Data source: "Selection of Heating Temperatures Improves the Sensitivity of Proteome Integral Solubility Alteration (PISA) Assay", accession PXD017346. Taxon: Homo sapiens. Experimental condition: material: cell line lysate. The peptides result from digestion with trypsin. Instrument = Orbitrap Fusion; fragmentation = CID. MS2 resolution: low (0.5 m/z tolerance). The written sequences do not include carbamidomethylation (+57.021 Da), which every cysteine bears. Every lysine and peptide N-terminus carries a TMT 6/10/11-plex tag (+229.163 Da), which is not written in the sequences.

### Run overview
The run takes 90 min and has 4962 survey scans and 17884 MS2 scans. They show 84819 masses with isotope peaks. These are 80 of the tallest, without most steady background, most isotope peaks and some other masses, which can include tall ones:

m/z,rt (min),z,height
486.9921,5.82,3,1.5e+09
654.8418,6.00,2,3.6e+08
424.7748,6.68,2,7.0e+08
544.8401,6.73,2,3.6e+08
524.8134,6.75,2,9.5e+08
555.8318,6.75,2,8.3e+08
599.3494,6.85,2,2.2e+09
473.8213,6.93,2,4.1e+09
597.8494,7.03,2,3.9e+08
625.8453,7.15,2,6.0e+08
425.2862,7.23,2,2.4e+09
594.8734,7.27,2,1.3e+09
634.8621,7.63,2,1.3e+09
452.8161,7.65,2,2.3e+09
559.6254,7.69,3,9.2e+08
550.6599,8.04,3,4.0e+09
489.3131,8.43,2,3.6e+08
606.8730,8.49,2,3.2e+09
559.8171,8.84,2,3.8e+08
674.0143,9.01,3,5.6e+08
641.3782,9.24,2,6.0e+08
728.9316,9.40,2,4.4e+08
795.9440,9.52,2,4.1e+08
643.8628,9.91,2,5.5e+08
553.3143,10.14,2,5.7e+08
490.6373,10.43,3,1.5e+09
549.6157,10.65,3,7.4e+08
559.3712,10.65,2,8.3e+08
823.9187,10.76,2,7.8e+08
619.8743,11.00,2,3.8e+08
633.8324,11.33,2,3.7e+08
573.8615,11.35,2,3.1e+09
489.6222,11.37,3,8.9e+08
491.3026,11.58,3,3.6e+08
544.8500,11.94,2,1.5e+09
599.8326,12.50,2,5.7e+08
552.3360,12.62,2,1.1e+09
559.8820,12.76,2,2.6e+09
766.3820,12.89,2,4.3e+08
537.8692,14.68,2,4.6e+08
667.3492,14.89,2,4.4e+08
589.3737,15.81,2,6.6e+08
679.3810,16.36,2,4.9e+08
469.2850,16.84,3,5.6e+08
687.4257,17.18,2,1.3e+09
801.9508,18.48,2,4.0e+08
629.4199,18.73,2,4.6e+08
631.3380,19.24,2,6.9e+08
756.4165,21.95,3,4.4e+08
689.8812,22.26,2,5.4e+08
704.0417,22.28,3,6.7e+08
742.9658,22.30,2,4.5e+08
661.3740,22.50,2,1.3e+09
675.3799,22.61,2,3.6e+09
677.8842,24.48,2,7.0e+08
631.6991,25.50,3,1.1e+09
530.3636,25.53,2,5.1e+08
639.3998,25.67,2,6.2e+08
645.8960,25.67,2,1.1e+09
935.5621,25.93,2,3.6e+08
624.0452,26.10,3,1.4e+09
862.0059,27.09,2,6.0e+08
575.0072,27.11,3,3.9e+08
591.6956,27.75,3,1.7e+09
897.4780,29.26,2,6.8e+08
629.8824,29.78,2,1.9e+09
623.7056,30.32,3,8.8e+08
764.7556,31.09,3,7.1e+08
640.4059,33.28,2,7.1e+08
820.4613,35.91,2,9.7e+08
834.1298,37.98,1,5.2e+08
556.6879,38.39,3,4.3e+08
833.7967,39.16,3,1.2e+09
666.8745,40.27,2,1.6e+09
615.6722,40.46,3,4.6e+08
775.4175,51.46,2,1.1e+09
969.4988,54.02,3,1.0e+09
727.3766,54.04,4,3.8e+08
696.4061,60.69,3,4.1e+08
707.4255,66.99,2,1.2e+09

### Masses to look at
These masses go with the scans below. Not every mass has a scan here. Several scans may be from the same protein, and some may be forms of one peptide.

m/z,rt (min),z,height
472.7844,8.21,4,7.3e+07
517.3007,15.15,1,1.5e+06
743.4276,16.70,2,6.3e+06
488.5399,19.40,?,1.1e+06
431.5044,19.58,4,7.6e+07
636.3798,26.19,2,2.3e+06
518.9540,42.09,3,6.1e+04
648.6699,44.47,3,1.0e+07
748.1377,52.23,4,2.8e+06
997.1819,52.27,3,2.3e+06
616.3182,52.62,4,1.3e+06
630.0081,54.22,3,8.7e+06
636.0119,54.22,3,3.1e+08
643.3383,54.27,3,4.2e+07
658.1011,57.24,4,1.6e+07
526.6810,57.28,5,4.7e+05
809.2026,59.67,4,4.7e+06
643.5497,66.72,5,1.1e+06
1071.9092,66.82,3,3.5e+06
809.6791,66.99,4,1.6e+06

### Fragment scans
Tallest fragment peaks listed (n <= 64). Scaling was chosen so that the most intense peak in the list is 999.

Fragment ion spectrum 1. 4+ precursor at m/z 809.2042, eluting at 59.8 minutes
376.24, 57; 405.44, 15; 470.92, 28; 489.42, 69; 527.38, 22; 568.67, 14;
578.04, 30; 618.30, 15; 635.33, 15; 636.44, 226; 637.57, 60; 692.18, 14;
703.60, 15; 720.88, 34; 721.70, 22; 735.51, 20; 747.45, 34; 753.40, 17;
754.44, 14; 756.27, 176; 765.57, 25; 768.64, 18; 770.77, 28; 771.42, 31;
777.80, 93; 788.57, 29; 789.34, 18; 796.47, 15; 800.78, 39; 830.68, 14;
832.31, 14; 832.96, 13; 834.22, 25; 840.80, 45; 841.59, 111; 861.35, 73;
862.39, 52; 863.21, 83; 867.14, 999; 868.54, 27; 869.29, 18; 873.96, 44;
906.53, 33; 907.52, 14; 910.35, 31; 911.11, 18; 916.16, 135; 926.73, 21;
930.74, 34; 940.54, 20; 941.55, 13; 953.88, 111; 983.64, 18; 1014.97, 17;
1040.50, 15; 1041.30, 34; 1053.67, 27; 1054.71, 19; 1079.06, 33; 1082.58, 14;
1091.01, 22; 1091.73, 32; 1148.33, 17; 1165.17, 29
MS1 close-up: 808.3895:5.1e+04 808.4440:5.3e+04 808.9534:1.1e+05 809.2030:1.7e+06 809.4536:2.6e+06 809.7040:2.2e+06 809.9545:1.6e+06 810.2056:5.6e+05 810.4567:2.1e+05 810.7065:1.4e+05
Peak labels: 376.24 y1; 636.44 y3; 906.53 y6; 1091.01 y19^2; 756.27 b6; 1053.67 b9; 788.57 b14^2; 930.74 b17^2; 867.14 b25^3; 637.57 y3 13C; 907.52 y6 13C; 1054.71 b9 13C
Match: VPAATSAIITNDGIGINPAQTAGNVFLK and a sodium ion in place of a proton (+21.982 Da), position not fixed by the fragments (40%)
Source protein: Ubiquitin-fold modifier 1 (UFM1, P61960), if the peptide is right

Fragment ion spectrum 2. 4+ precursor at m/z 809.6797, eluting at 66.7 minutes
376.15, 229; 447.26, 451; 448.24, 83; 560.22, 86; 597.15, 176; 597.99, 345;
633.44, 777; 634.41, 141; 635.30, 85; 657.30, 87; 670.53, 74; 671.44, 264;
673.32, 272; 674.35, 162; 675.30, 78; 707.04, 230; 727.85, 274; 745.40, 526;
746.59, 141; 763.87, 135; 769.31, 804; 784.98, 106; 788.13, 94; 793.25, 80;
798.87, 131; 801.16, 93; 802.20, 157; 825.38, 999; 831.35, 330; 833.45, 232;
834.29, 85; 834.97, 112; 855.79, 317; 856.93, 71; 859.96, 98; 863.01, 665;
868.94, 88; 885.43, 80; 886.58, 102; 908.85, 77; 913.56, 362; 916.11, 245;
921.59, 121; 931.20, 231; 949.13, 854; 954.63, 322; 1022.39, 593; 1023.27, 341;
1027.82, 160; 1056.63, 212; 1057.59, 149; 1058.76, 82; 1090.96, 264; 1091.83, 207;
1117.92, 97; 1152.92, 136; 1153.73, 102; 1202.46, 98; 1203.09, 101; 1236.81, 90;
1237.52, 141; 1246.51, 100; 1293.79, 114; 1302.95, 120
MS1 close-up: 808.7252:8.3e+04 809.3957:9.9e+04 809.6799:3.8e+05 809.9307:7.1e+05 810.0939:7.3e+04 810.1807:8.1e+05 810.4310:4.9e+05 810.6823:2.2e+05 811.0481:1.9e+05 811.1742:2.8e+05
Peak labels: 376.15 y1; 447.26 y2; 633.44 y3; 833.45 y5; 855.79 y13^2; 1022.39 y16^2; 1090.96 y17^2; 784.98 y19^3; 560.22 b3; 673.32 b4; 1056.63 b8; 763.87 b12^2; 1152.92 b19^2; 1202.46 b20^2; 1236.81 b21-H2O^2; 448.24 y2 13C; 634.41 y3 13C; 834.29 y5 13C; 1057.59 b8 13C
Match: CLGIPNTAHFANVTQIEDAVSLWAK with a sodium ion in place of a proton (+21.982 Da); the site is not settled (90%)
Source protein: Splicing factor 3A subunit 3 (SF3A3, Q12874)

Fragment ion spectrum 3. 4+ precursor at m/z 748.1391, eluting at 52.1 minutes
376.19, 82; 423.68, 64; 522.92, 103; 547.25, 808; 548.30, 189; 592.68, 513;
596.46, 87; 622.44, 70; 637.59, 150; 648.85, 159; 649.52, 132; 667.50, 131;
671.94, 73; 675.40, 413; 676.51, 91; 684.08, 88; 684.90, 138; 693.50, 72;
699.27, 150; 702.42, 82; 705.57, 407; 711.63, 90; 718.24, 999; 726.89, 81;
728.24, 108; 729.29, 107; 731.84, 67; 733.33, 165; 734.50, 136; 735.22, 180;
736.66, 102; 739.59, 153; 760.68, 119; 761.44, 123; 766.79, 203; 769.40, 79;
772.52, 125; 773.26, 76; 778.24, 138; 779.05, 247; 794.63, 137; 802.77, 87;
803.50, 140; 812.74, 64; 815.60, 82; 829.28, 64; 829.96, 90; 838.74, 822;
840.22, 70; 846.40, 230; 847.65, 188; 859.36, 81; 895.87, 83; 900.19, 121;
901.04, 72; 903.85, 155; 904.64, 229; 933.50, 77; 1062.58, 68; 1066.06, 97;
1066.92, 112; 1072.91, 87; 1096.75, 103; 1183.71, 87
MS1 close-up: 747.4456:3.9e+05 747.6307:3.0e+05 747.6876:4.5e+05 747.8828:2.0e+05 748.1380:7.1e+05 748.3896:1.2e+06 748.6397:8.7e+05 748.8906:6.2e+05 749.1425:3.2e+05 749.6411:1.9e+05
Peak labels: 547.25 y5; 675.40 y6; 859.36 y8; 1183.71 y11; 592.68 y11^2; 648.85 y12^2; 735.22 y14^2; 778.24 y15^2; 900.19 y17^2; 1072.91 y20^2; 733.33 b4; 846.40 b5; 423.68 b5^2; 933.50 b6; 1062.58 b7; 847.65 b13^2; 903.85 b14^2; 1066.06 b17^2; 728.24 y7-H2O; 769.40 y15-H2O^2; 829.28 b5-NH3; 838.74 b13-H2O^2; 548.30 y5 13C; 676.51 y6 13C
Match: FQDLLSEENESTALPQVLAQPSTSR (99%)
Source protein: Serine/threonine-protein kinase Chk2 (CHEK2, O96017)

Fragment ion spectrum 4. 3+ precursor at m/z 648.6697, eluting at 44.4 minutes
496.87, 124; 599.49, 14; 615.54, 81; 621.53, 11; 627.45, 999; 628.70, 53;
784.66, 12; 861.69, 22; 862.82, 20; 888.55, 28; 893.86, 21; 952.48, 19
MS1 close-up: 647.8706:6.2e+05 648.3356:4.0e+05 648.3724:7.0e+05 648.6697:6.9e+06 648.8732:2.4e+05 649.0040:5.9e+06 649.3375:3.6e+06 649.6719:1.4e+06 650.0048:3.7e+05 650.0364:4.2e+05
Peak labels: none made
Match: unassigned

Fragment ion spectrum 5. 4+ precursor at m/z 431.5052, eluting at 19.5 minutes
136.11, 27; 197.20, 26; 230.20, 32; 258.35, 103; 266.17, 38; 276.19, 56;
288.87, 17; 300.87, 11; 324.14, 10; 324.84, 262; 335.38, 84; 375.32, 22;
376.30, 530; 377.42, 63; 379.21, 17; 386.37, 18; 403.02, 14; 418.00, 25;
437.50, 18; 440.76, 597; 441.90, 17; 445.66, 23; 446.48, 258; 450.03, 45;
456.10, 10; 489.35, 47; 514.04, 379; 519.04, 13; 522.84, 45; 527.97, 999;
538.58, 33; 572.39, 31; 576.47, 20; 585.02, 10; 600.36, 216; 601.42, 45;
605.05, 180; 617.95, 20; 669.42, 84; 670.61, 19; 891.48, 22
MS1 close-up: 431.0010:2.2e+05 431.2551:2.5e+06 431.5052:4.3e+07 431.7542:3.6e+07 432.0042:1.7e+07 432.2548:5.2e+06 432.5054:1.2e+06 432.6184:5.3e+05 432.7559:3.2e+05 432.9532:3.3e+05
Peak labels: 376.30 y1; 489.35 y2; 572.39 y3; 335.38 y4^2; 538.58 y8^2; 324.84 b3^2; 418.00 b5^2; 891.48 b6; 446.48 b6^2; 527.97 b7^2; 258.35 b2-H2O^2; 669.42 y4 or y10^2; 136.11 Y immonium; 377.42 y1 13C
Match: RFDVSGYPT[-18.0106]LK (45%); or RFDVSGYPT[-18.0106]IK (45%)
I/L variants: identical fragment masses.
Source protein: Protein disulfide-isomerase A4 (PDIA4, P13667)

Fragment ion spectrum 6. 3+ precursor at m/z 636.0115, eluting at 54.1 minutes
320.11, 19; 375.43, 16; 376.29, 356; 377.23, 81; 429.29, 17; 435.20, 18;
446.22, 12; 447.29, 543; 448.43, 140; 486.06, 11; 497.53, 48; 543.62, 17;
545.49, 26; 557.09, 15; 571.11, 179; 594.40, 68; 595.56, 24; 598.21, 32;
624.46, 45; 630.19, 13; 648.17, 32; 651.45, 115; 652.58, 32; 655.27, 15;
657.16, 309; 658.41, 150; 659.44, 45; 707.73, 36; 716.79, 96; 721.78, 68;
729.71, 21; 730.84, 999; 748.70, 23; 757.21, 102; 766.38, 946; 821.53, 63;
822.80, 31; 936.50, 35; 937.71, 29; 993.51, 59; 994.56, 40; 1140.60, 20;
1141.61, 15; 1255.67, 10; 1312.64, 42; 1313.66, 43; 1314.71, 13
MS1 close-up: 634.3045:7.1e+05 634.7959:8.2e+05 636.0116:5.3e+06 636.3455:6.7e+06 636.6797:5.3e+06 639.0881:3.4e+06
Peak labels: 376.29 y1; 447.29 y2; 594.40 y3; 651.45 y4; 766.38 y5; 716.79 y11^2; 545.49 b3; 658.41 b4; 821.53 b5; 936.50 b6; 993.51 b7; 497.53 b7^2; 1140.60 b8; 571.11 b8^2; 1255.67 b9; 1312.64 b10; 657.16 b10^2; 730.84 b11^2; 757.21 b12-H2O^2; 377.23 y1 13C; 448.43 y2 13C; 595.56 y3 13C; 652.58 y4 13C; 659.44 b4 13C; 994.56 b7 13C; 1141.61 b8 13C; 1313.66 b10 13C
Match: MLAIYDGFDGFAK (99%)
Source protein: ATP-dependent 6-phosphofructokinase, platelet type (PFKP, Q01813)

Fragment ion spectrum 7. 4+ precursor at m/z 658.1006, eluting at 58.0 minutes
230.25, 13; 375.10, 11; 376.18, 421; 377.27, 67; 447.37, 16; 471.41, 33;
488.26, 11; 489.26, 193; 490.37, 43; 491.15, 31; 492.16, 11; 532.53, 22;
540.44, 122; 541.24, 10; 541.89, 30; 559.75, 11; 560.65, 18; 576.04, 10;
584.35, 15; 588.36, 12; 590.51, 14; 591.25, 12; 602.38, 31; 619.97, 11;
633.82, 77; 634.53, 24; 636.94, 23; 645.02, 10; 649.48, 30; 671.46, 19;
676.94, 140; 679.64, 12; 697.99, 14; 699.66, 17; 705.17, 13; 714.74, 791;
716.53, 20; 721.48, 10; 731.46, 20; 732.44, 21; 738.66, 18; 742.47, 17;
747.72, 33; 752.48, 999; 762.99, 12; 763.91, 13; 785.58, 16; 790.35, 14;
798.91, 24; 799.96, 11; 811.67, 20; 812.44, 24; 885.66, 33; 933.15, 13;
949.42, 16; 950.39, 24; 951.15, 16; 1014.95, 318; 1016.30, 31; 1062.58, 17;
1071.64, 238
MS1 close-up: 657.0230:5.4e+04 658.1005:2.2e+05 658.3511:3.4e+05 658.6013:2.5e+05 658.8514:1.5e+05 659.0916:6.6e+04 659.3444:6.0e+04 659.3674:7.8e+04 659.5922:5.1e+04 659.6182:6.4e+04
Peak labels: 376.18 y1; 489.26 y2; 602.38 y3; 731.46 y4; 540.44 b7^2; 885.66 b13^2; 1014.95 b15^2; 471.41 y2-H2O; 377.27 y1 13C; 490.37 y2 13C
Match: HPNEICVPMSVEFEELLK (99%)
Source protein: Splicing factor 3A subunit 3 (SF3A3, Q12874)

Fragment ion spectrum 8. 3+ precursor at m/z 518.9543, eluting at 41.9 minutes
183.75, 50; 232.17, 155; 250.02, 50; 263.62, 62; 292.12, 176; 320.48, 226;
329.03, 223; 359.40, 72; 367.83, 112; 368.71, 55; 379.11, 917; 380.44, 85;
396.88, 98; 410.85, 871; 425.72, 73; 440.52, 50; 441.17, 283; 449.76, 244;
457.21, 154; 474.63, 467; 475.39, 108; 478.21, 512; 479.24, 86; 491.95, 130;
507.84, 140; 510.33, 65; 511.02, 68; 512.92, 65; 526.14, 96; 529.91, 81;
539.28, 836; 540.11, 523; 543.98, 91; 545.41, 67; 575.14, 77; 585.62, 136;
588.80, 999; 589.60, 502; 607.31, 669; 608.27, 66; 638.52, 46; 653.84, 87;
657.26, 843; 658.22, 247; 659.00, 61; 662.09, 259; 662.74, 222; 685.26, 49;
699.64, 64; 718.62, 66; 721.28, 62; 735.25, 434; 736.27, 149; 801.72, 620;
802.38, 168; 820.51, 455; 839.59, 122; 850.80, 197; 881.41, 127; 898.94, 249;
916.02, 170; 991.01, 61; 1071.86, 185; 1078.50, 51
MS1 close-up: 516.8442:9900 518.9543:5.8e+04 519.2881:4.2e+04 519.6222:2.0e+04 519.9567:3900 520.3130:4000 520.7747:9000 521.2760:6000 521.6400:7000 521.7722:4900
Peak labels: 232.17 y2; 379.11 y3; 478.21 y4; 607.31 y5; 735.25 y6; 449.76 y7^2; 329.03 b1; 457.21 b2; 657.26 b4; 820.51 b5; 410.85 b5^2; 474.63 b6^2; 539.28 b7^2; 588.80 b8^2; 662.09 b9^2; 526.14 b3-H2O; 802.38 b5-H2O; 512.92 p-H2O^3; 479.24 y4 13C; 608.27 y5 13C; 658.22 b4 13C; 736.27 y6 13C
Match: VQSLYQEVFGR (99%)
Source protein: Endoplasmic reticulum membrane sensor NFE2L1 (NFE2L1, Q14494)

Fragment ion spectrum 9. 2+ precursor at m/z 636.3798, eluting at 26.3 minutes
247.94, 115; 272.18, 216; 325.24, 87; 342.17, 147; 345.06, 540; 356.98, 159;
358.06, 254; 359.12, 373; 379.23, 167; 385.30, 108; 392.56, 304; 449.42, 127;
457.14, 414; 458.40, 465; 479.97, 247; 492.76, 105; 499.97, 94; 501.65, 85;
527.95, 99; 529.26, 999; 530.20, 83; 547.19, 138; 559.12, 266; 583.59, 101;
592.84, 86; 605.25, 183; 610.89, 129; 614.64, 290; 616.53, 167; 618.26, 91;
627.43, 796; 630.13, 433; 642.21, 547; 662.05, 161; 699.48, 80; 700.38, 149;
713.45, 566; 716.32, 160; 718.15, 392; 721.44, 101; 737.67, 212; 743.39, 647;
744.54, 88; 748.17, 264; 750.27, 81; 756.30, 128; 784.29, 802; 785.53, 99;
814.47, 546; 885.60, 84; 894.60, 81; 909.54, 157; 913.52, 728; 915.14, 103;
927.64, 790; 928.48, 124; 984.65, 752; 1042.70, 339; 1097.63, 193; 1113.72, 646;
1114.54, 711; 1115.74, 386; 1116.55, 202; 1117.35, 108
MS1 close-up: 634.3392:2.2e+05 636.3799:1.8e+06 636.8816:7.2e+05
Peak labels: 359.12 y3; 559.12 y5; 630.13 y6; 743.39 y7; 814.47 y8; 927.64 y9; 345.06 b1; 458.40 b2; 529.26 b3; 642.21 b4; 713.45 b5; 784.29 b6; 913.52 b7; 984.65 b8; 1097.63 b9; 342.17 y3-NH3; 909.54 y9-H2O; 627.43 p-H2O^2; 530.20 b3 13C; 744.54 y7 13C; 928.48 y9 13C
Match: DLALAAEALR (99%)
Source protein: 5-taurinomethyluridine-[tRNA] synthase subunit GTPB3, mitochondrial (GTPBP3, Q969Y2)

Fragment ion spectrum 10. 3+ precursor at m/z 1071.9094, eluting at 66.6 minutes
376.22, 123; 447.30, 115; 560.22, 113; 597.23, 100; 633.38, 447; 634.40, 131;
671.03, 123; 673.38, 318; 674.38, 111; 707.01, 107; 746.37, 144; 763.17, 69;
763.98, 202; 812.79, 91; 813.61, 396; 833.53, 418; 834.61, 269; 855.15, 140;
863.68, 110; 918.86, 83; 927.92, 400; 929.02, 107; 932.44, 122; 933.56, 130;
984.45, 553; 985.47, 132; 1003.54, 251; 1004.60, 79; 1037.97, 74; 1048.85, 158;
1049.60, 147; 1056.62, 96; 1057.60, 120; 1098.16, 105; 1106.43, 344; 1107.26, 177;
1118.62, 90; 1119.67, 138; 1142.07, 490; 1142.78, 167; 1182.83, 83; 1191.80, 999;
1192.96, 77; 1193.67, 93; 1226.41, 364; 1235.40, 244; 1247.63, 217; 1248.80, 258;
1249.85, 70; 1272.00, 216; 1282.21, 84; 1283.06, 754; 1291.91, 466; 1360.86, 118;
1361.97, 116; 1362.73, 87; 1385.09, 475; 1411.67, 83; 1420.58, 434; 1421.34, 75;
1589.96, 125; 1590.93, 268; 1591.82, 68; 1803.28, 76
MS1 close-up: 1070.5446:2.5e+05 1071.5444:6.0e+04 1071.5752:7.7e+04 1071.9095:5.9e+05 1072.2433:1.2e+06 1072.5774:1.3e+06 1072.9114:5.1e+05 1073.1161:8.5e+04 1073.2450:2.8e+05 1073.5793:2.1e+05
Compared with scan 2, this peptide measures about 21.98 Da lighter. Recurring here: that scan's b3, b4, b8, y1, y2, y3 and y5. Moved by the same mass, divided by the ion's charge: scan 2's b19^2 to 1142.07.
Peak labels: 376.22 y1; 447.30 y2; 633.38 y3; 746.37 y4; 833.53 y5; 932.44 y6; 1003.54 y7; 1118.62 y8; 1247.63 y9; 1360.86 y10; 1589.96 y12; 560.22 b3; 673.38 b4; 1056.62 b8; 1193.67 b9; 597.23 b9^2; 671.03 b10^2; 1411.67 b11; 763.17 b12^2; 812.79 b13^2; 863.68 b14^2; 927.92 b15^2; 984.45 b16^2; 1048.85 b17^2; 1106.43 b18^2; 1142.07 b19^2; 1282.21 b22-H2O^2; 634.40 y3 13C; 674.38 b4 13C; 834.61 y5 13C; 1004.60 y7 13C; 1361.97 y10 13C
Match: CLGIPNTAHFANVTQIEDAVSLWAK (99%)
Source protein: Splicing factor 3A subunit 3 (SF3A3, Q12874)

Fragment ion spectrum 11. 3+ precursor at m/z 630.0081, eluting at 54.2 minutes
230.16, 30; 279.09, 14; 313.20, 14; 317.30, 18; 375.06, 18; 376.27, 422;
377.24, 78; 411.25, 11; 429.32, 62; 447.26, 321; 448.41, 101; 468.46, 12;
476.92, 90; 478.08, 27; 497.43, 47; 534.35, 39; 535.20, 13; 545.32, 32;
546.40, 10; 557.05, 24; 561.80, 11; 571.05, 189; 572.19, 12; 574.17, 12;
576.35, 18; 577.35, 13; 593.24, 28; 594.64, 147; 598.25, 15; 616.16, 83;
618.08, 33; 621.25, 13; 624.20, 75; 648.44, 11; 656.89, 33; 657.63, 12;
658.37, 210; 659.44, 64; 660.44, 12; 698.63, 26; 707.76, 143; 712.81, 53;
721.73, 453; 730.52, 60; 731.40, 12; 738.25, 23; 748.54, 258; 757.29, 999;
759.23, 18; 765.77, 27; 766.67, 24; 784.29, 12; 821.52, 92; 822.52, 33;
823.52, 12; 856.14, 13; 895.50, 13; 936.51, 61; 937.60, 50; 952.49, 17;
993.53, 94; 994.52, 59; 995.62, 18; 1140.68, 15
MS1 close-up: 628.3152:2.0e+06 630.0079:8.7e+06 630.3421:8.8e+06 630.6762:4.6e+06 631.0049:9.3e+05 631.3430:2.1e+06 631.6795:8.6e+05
Relative to scan 6, the neutral mass is about 18.01 Da lighter. Recurring here: that scan's b4, b5, b6, b7, b7^2, b8^2, y1 and y2. Moved by the same mass, divided by the ion's charge: that scan's b11^2 to 721.73, y11^2 to 707.76.
Peak labels: 376.27 y1; 447.26 y2; 895.50 y6; 952.49 y7; 476.92 y7^2; 534.35 y8^2; 616.16 y9^2; 707.76 y11^2; 545.32 b3; 658.37 b4; 821.52 b5; 936.51 b6; 993.53 b7; 497.43 b7^2; 571.05 b8^2; 721.73 b11^2; 757.29 b12^2; 429.32 y2-H2O; 624.20 p-H2O^3; 377.24 y1 13C; 546.40 b3 13C; 659.44 b4 13C; 822.52 b5 13C; 994.52 b7 13C
Match: MLAIYDGFD[-18.0106]GFAK (80%)
Source protein: ATP-dependent 6-phosphofructokinase, platelet type (PFKP, Q01813), if the peptide is right

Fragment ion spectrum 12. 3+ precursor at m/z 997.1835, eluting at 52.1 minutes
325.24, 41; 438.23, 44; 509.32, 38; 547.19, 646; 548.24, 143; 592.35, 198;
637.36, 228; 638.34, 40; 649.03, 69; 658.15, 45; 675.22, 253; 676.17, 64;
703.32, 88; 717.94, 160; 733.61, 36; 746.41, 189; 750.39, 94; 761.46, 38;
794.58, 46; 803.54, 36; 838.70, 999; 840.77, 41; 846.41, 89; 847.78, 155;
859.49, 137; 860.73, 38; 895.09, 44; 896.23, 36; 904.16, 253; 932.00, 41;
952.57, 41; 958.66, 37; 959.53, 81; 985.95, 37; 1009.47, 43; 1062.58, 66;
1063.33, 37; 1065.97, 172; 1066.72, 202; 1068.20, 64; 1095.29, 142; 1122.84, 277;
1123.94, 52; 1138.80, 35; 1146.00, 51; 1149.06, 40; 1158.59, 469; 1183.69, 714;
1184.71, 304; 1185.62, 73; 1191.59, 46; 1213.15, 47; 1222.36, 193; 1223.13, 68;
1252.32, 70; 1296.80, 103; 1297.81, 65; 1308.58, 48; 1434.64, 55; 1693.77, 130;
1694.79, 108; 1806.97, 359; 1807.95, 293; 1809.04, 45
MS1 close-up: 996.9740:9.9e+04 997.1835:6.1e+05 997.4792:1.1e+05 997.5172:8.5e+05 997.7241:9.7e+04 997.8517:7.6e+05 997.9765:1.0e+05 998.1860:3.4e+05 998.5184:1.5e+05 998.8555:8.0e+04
Same neutral mass as scan 3, in a different charge state and at about the same time. Recurring here: that scan's b13^2, b14^2, b17^2, y5, y6, y8, y11 and y12^2.
Peak labels: 547.19 y5; 675.22 y6; 746.41 y7; 859.49 y8; 958.66 y9; 1183.69 y11; 1296.80 y12; 649.03 y12^2; 733.61 b4; 846.41 b5; 1062.58 b7; 1191.59 b8; 1434.64 b10; 717.94 b10^2; 1693.77 b13; 847.78 b13^2; 1806.97 b14; 904.16 b14^2; 952.57 b15^2; 1065.97 b17^2; 1122.84 b18^2; 1158.59 b19^2; 1222.36 b20^2; 838.70 b13-H2O^2; 895.09 b14-H2O^2; 1149.06 b19-H2O^2; 1213.15 b20-H2O^2; 592.35 a3 or y11^2; 548.24 y5 13C; 676.17 y6 13C; 1184.71 y11 13C; 1297.81 y12 13C; 1694.79 b13 13C; 1807.95 b14 13C
Match: FQDLLSEENESTALPQVLAQPSTSR (99%)
Source protein: Serine/threonine-protein kinase Chk2 (CHEK2, O96017)

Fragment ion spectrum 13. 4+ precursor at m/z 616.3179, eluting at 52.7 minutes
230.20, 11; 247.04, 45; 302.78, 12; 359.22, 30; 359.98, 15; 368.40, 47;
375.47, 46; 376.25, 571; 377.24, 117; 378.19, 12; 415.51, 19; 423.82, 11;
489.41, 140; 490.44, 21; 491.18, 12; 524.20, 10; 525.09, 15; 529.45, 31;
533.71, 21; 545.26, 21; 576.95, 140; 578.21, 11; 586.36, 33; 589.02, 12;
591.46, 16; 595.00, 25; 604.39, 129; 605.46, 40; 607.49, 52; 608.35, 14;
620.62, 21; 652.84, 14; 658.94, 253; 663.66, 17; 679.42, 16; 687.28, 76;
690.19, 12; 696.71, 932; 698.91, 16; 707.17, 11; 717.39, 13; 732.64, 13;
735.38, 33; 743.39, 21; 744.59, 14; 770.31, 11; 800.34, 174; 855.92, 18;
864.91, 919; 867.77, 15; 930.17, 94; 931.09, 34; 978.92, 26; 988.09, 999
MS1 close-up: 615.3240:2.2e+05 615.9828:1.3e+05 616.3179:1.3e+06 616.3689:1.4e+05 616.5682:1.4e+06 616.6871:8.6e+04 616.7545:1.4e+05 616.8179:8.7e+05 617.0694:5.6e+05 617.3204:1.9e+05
Peak labels: 376.25 y1; 489.41 y2; 604.39 y3; 735.38 y4; 368.40 y4^2; 529.45 b8^2; 595.00 b9^2; 743.39 b11^2; 800.34 b12^2; 864.91 b13^2; 930.17 b14^2; 359.22 y1-NH3; 377.24 y1 13C; 490.44 y2 13C; 605.46 y3 13C
Match: AVLDNSDLMHCLEMDIK (99%)
Source protein: BTB/POZ domain-containing protein KCTD14 (KCTD14, Q9BQ13)

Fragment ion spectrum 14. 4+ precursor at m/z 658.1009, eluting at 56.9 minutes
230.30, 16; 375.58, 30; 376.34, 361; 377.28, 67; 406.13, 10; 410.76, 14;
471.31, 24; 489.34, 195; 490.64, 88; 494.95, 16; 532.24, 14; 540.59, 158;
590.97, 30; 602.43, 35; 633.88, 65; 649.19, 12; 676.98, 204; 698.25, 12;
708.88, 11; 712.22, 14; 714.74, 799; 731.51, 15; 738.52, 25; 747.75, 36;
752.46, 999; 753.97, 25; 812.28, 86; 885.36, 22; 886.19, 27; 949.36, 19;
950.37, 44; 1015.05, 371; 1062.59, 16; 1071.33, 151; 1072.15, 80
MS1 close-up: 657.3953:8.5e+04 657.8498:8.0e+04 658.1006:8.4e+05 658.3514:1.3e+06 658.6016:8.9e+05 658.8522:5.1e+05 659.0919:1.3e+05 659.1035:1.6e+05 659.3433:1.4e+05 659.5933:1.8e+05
The same precursor as scan 7. Recurring here: that scan's b7^2, b13^2, y1, y2 and y3.
Peak labels: 376.34 y1; 489.34 y2; 602.43 y3; 490.64 b6^2; 540.59 b7^2; 747.75 b11^2; 812.28 b12^2; 885.36 b13^2; 950.37 b14^2; 1071.33 b16^2; 471.31 y2-H2O; 738.52 b11-H2O^2; 377.28 y1 13C
Match: HPNEICVPMSVEFEELLK (99%)
Source protein: Splicing factor 3A subunit 3 (SF3A3, Q12874)

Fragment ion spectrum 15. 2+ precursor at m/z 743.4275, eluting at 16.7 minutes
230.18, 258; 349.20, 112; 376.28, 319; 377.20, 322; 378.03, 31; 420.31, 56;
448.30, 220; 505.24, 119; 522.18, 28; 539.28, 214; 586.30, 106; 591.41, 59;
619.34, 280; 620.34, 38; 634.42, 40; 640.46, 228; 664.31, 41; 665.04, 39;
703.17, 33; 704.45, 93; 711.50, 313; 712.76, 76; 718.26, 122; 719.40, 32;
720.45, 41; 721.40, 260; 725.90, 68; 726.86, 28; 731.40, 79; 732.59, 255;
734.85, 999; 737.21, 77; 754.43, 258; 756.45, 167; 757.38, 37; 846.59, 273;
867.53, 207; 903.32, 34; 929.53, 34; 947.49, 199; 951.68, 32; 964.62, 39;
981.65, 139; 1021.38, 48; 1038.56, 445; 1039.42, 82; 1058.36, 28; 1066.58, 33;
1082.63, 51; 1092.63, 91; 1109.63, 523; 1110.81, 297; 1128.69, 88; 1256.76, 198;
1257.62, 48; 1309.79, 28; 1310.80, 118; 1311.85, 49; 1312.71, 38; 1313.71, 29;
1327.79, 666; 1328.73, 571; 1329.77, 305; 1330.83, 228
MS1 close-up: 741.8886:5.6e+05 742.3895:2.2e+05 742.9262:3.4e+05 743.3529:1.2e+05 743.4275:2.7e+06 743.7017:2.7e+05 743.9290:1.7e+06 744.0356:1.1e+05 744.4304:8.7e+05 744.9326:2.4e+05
Peak labels: 376.28 y1; 539.28 y2; 640.46 y3; 754.43 y4; 867.53 y5; 981.65 y6; 1038.56 y7; 1109.63 y8; 377.20 b1; 448.30 b2; 505.24 b3; 619.34 b4; 732.59 b5; 846.59 b6; 947.49 b7; 964.62 y6-NH3; 929.53 b7-H2O; 349.20 a1; 420.31 a2; 591.41 a4; 704.45 a5; 1082.63 a8; 1092.63 y8-NH3 or b8-H2O; 734.85 p-H2O^2; 378.03 b1 13C; 620.34 b4 13C; 1039.42 y7 13C; 1110.81 y8 13C
Match: FAGNLNTYK (99%)
Source protein: ATP-dependent 6-phosphofructokinase, platelet type (PFKP, Q01813)

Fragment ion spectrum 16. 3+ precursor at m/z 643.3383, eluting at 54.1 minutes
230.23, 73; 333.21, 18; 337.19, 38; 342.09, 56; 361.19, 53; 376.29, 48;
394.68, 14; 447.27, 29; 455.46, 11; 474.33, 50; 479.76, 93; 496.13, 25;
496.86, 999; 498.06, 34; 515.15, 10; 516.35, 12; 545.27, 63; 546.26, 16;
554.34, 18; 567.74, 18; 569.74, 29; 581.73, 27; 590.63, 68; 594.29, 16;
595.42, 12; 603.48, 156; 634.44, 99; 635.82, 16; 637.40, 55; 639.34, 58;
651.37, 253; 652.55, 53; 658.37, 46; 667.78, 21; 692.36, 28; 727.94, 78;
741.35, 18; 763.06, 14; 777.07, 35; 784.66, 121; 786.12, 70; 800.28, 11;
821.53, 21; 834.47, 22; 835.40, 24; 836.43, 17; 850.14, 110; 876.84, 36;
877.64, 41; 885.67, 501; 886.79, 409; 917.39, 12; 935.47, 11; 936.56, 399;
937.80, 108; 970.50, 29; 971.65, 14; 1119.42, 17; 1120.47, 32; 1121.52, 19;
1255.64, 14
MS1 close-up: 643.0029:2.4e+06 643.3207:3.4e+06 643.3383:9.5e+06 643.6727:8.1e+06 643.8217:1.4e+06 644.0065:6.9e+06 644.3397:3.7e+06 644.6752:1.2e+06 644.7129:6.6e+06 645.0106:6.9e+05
Compared with scan 6, the neutral mass is about 21.98 Da heavier. Shared peaks include scan 6's b3, b4, b5, b6, y1, y2 and y4. Shifted by that mass, divided by the ion's charge: scan 6's b10^2 to 667.78, y11^2 to 727.94.
Peak labels: 376.29 y1; 447.27 y2; 651.37 y4; 935.47 y6; 496.86 y7^2; 692.36 y10^2; 727.94 y11^2; 784.66 y12^2; 361.19 b1; 474.33 b2; 545.27 b3; 658.37 b4; 821.53 b5; 936.56 b6; 639.34 b9^2; 667.78 b10^2; 777.07 b12^2; 634.44 y4-NH3; 637.40 p-H2O^3; 546.26 b3 13C; 652.55 y4 13C
Match: MLAIYDGFDGFAK, carrying a sodium ion in place of a proton (+21.982 Da) at an undetermined site (90%)
Source protein: ATP-dependent 6-phosphofructokinase, platelet type (PFKP, Q01813)

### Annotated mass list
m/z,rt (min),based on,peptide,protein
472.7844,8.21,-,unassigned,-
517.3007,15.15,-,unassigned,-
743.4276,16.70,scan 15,FAGNLNTYK,PFKP
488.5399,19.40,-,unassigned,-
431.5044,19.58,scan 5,RFDVSGYPT[-18.0106]LK (I or L uncertain),PDIA4
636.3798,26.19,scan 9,DLALAAEALR,GTPBP3
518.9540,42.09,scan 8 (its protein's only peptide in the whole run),VQSLYQEVFGR,NFE2L1 (rests on one peptide)
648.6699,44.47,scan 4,unassigned,-
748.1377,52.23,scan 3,FQDLLSEENESTALPQVLAQPSTSR,CHEK2
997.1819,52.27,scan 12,FQDLLSEENESTALPQVLAQPSTSR,CHEK2
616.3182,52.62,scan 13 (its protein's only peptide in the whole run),AVLDNSDLMHCLEMDIK,KCTD14 (rests on one peptide)
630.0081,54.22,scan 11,MLAIYDGFD[-18.0106]GFAK (uncertain),"PFKP, if the peptide is right"
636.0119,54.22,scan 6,MLAIYDGFDGFAK,PFKP
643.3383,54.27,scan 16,MLAIYDGFDGFAK + a sodium ion in place of a proton (+21.982 Da) (site open),PFKP
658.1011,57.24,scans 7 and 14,HPNEICVPMSVEFEELLK,SF3A3
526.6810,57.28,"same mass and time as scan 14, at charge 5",HPNEICVPMSVEFEELLK,SF3A3
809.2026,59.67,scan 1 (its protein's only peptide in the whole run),"VPAATSAIITNDGIGINPAQTAGNVFLK and a sodium ion in place of a proton (+21.982 Da), position not fixed by the fragments (only a guess)","UFM1, if the peptide is right (rests on one peptide)"
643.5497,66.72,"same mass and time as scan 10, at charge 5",CLGIPNTAHFANVTQIEDAVSLWAK,SF3A3
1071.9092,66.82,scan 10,CLGIPNTAHFANVTQIEDAVSLWAK,SF3A3
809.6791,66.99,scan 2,"CLGIPNTAHFANVTQIEDAVSLWAK, carrying a sodium ion in place of a proton (+21.982 Da) at an undetermined site",SF3A3

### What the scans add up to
- Scans 2, 7, 10 and 14: 2 peptides of Splicing factor 3A subunit 3 (SF3A3, Q12874). These scans cover residues 98-115 and 437-461 of its 501 residues.
- Scans 6, 15 and 16: 2 peptides of ATP-dependent 6-phosphofructokinase, platelet type (PFKP, Q01813). These scans cover residues 387-395 and 443-455 of its 784 residues. Scan 11 may belong here too.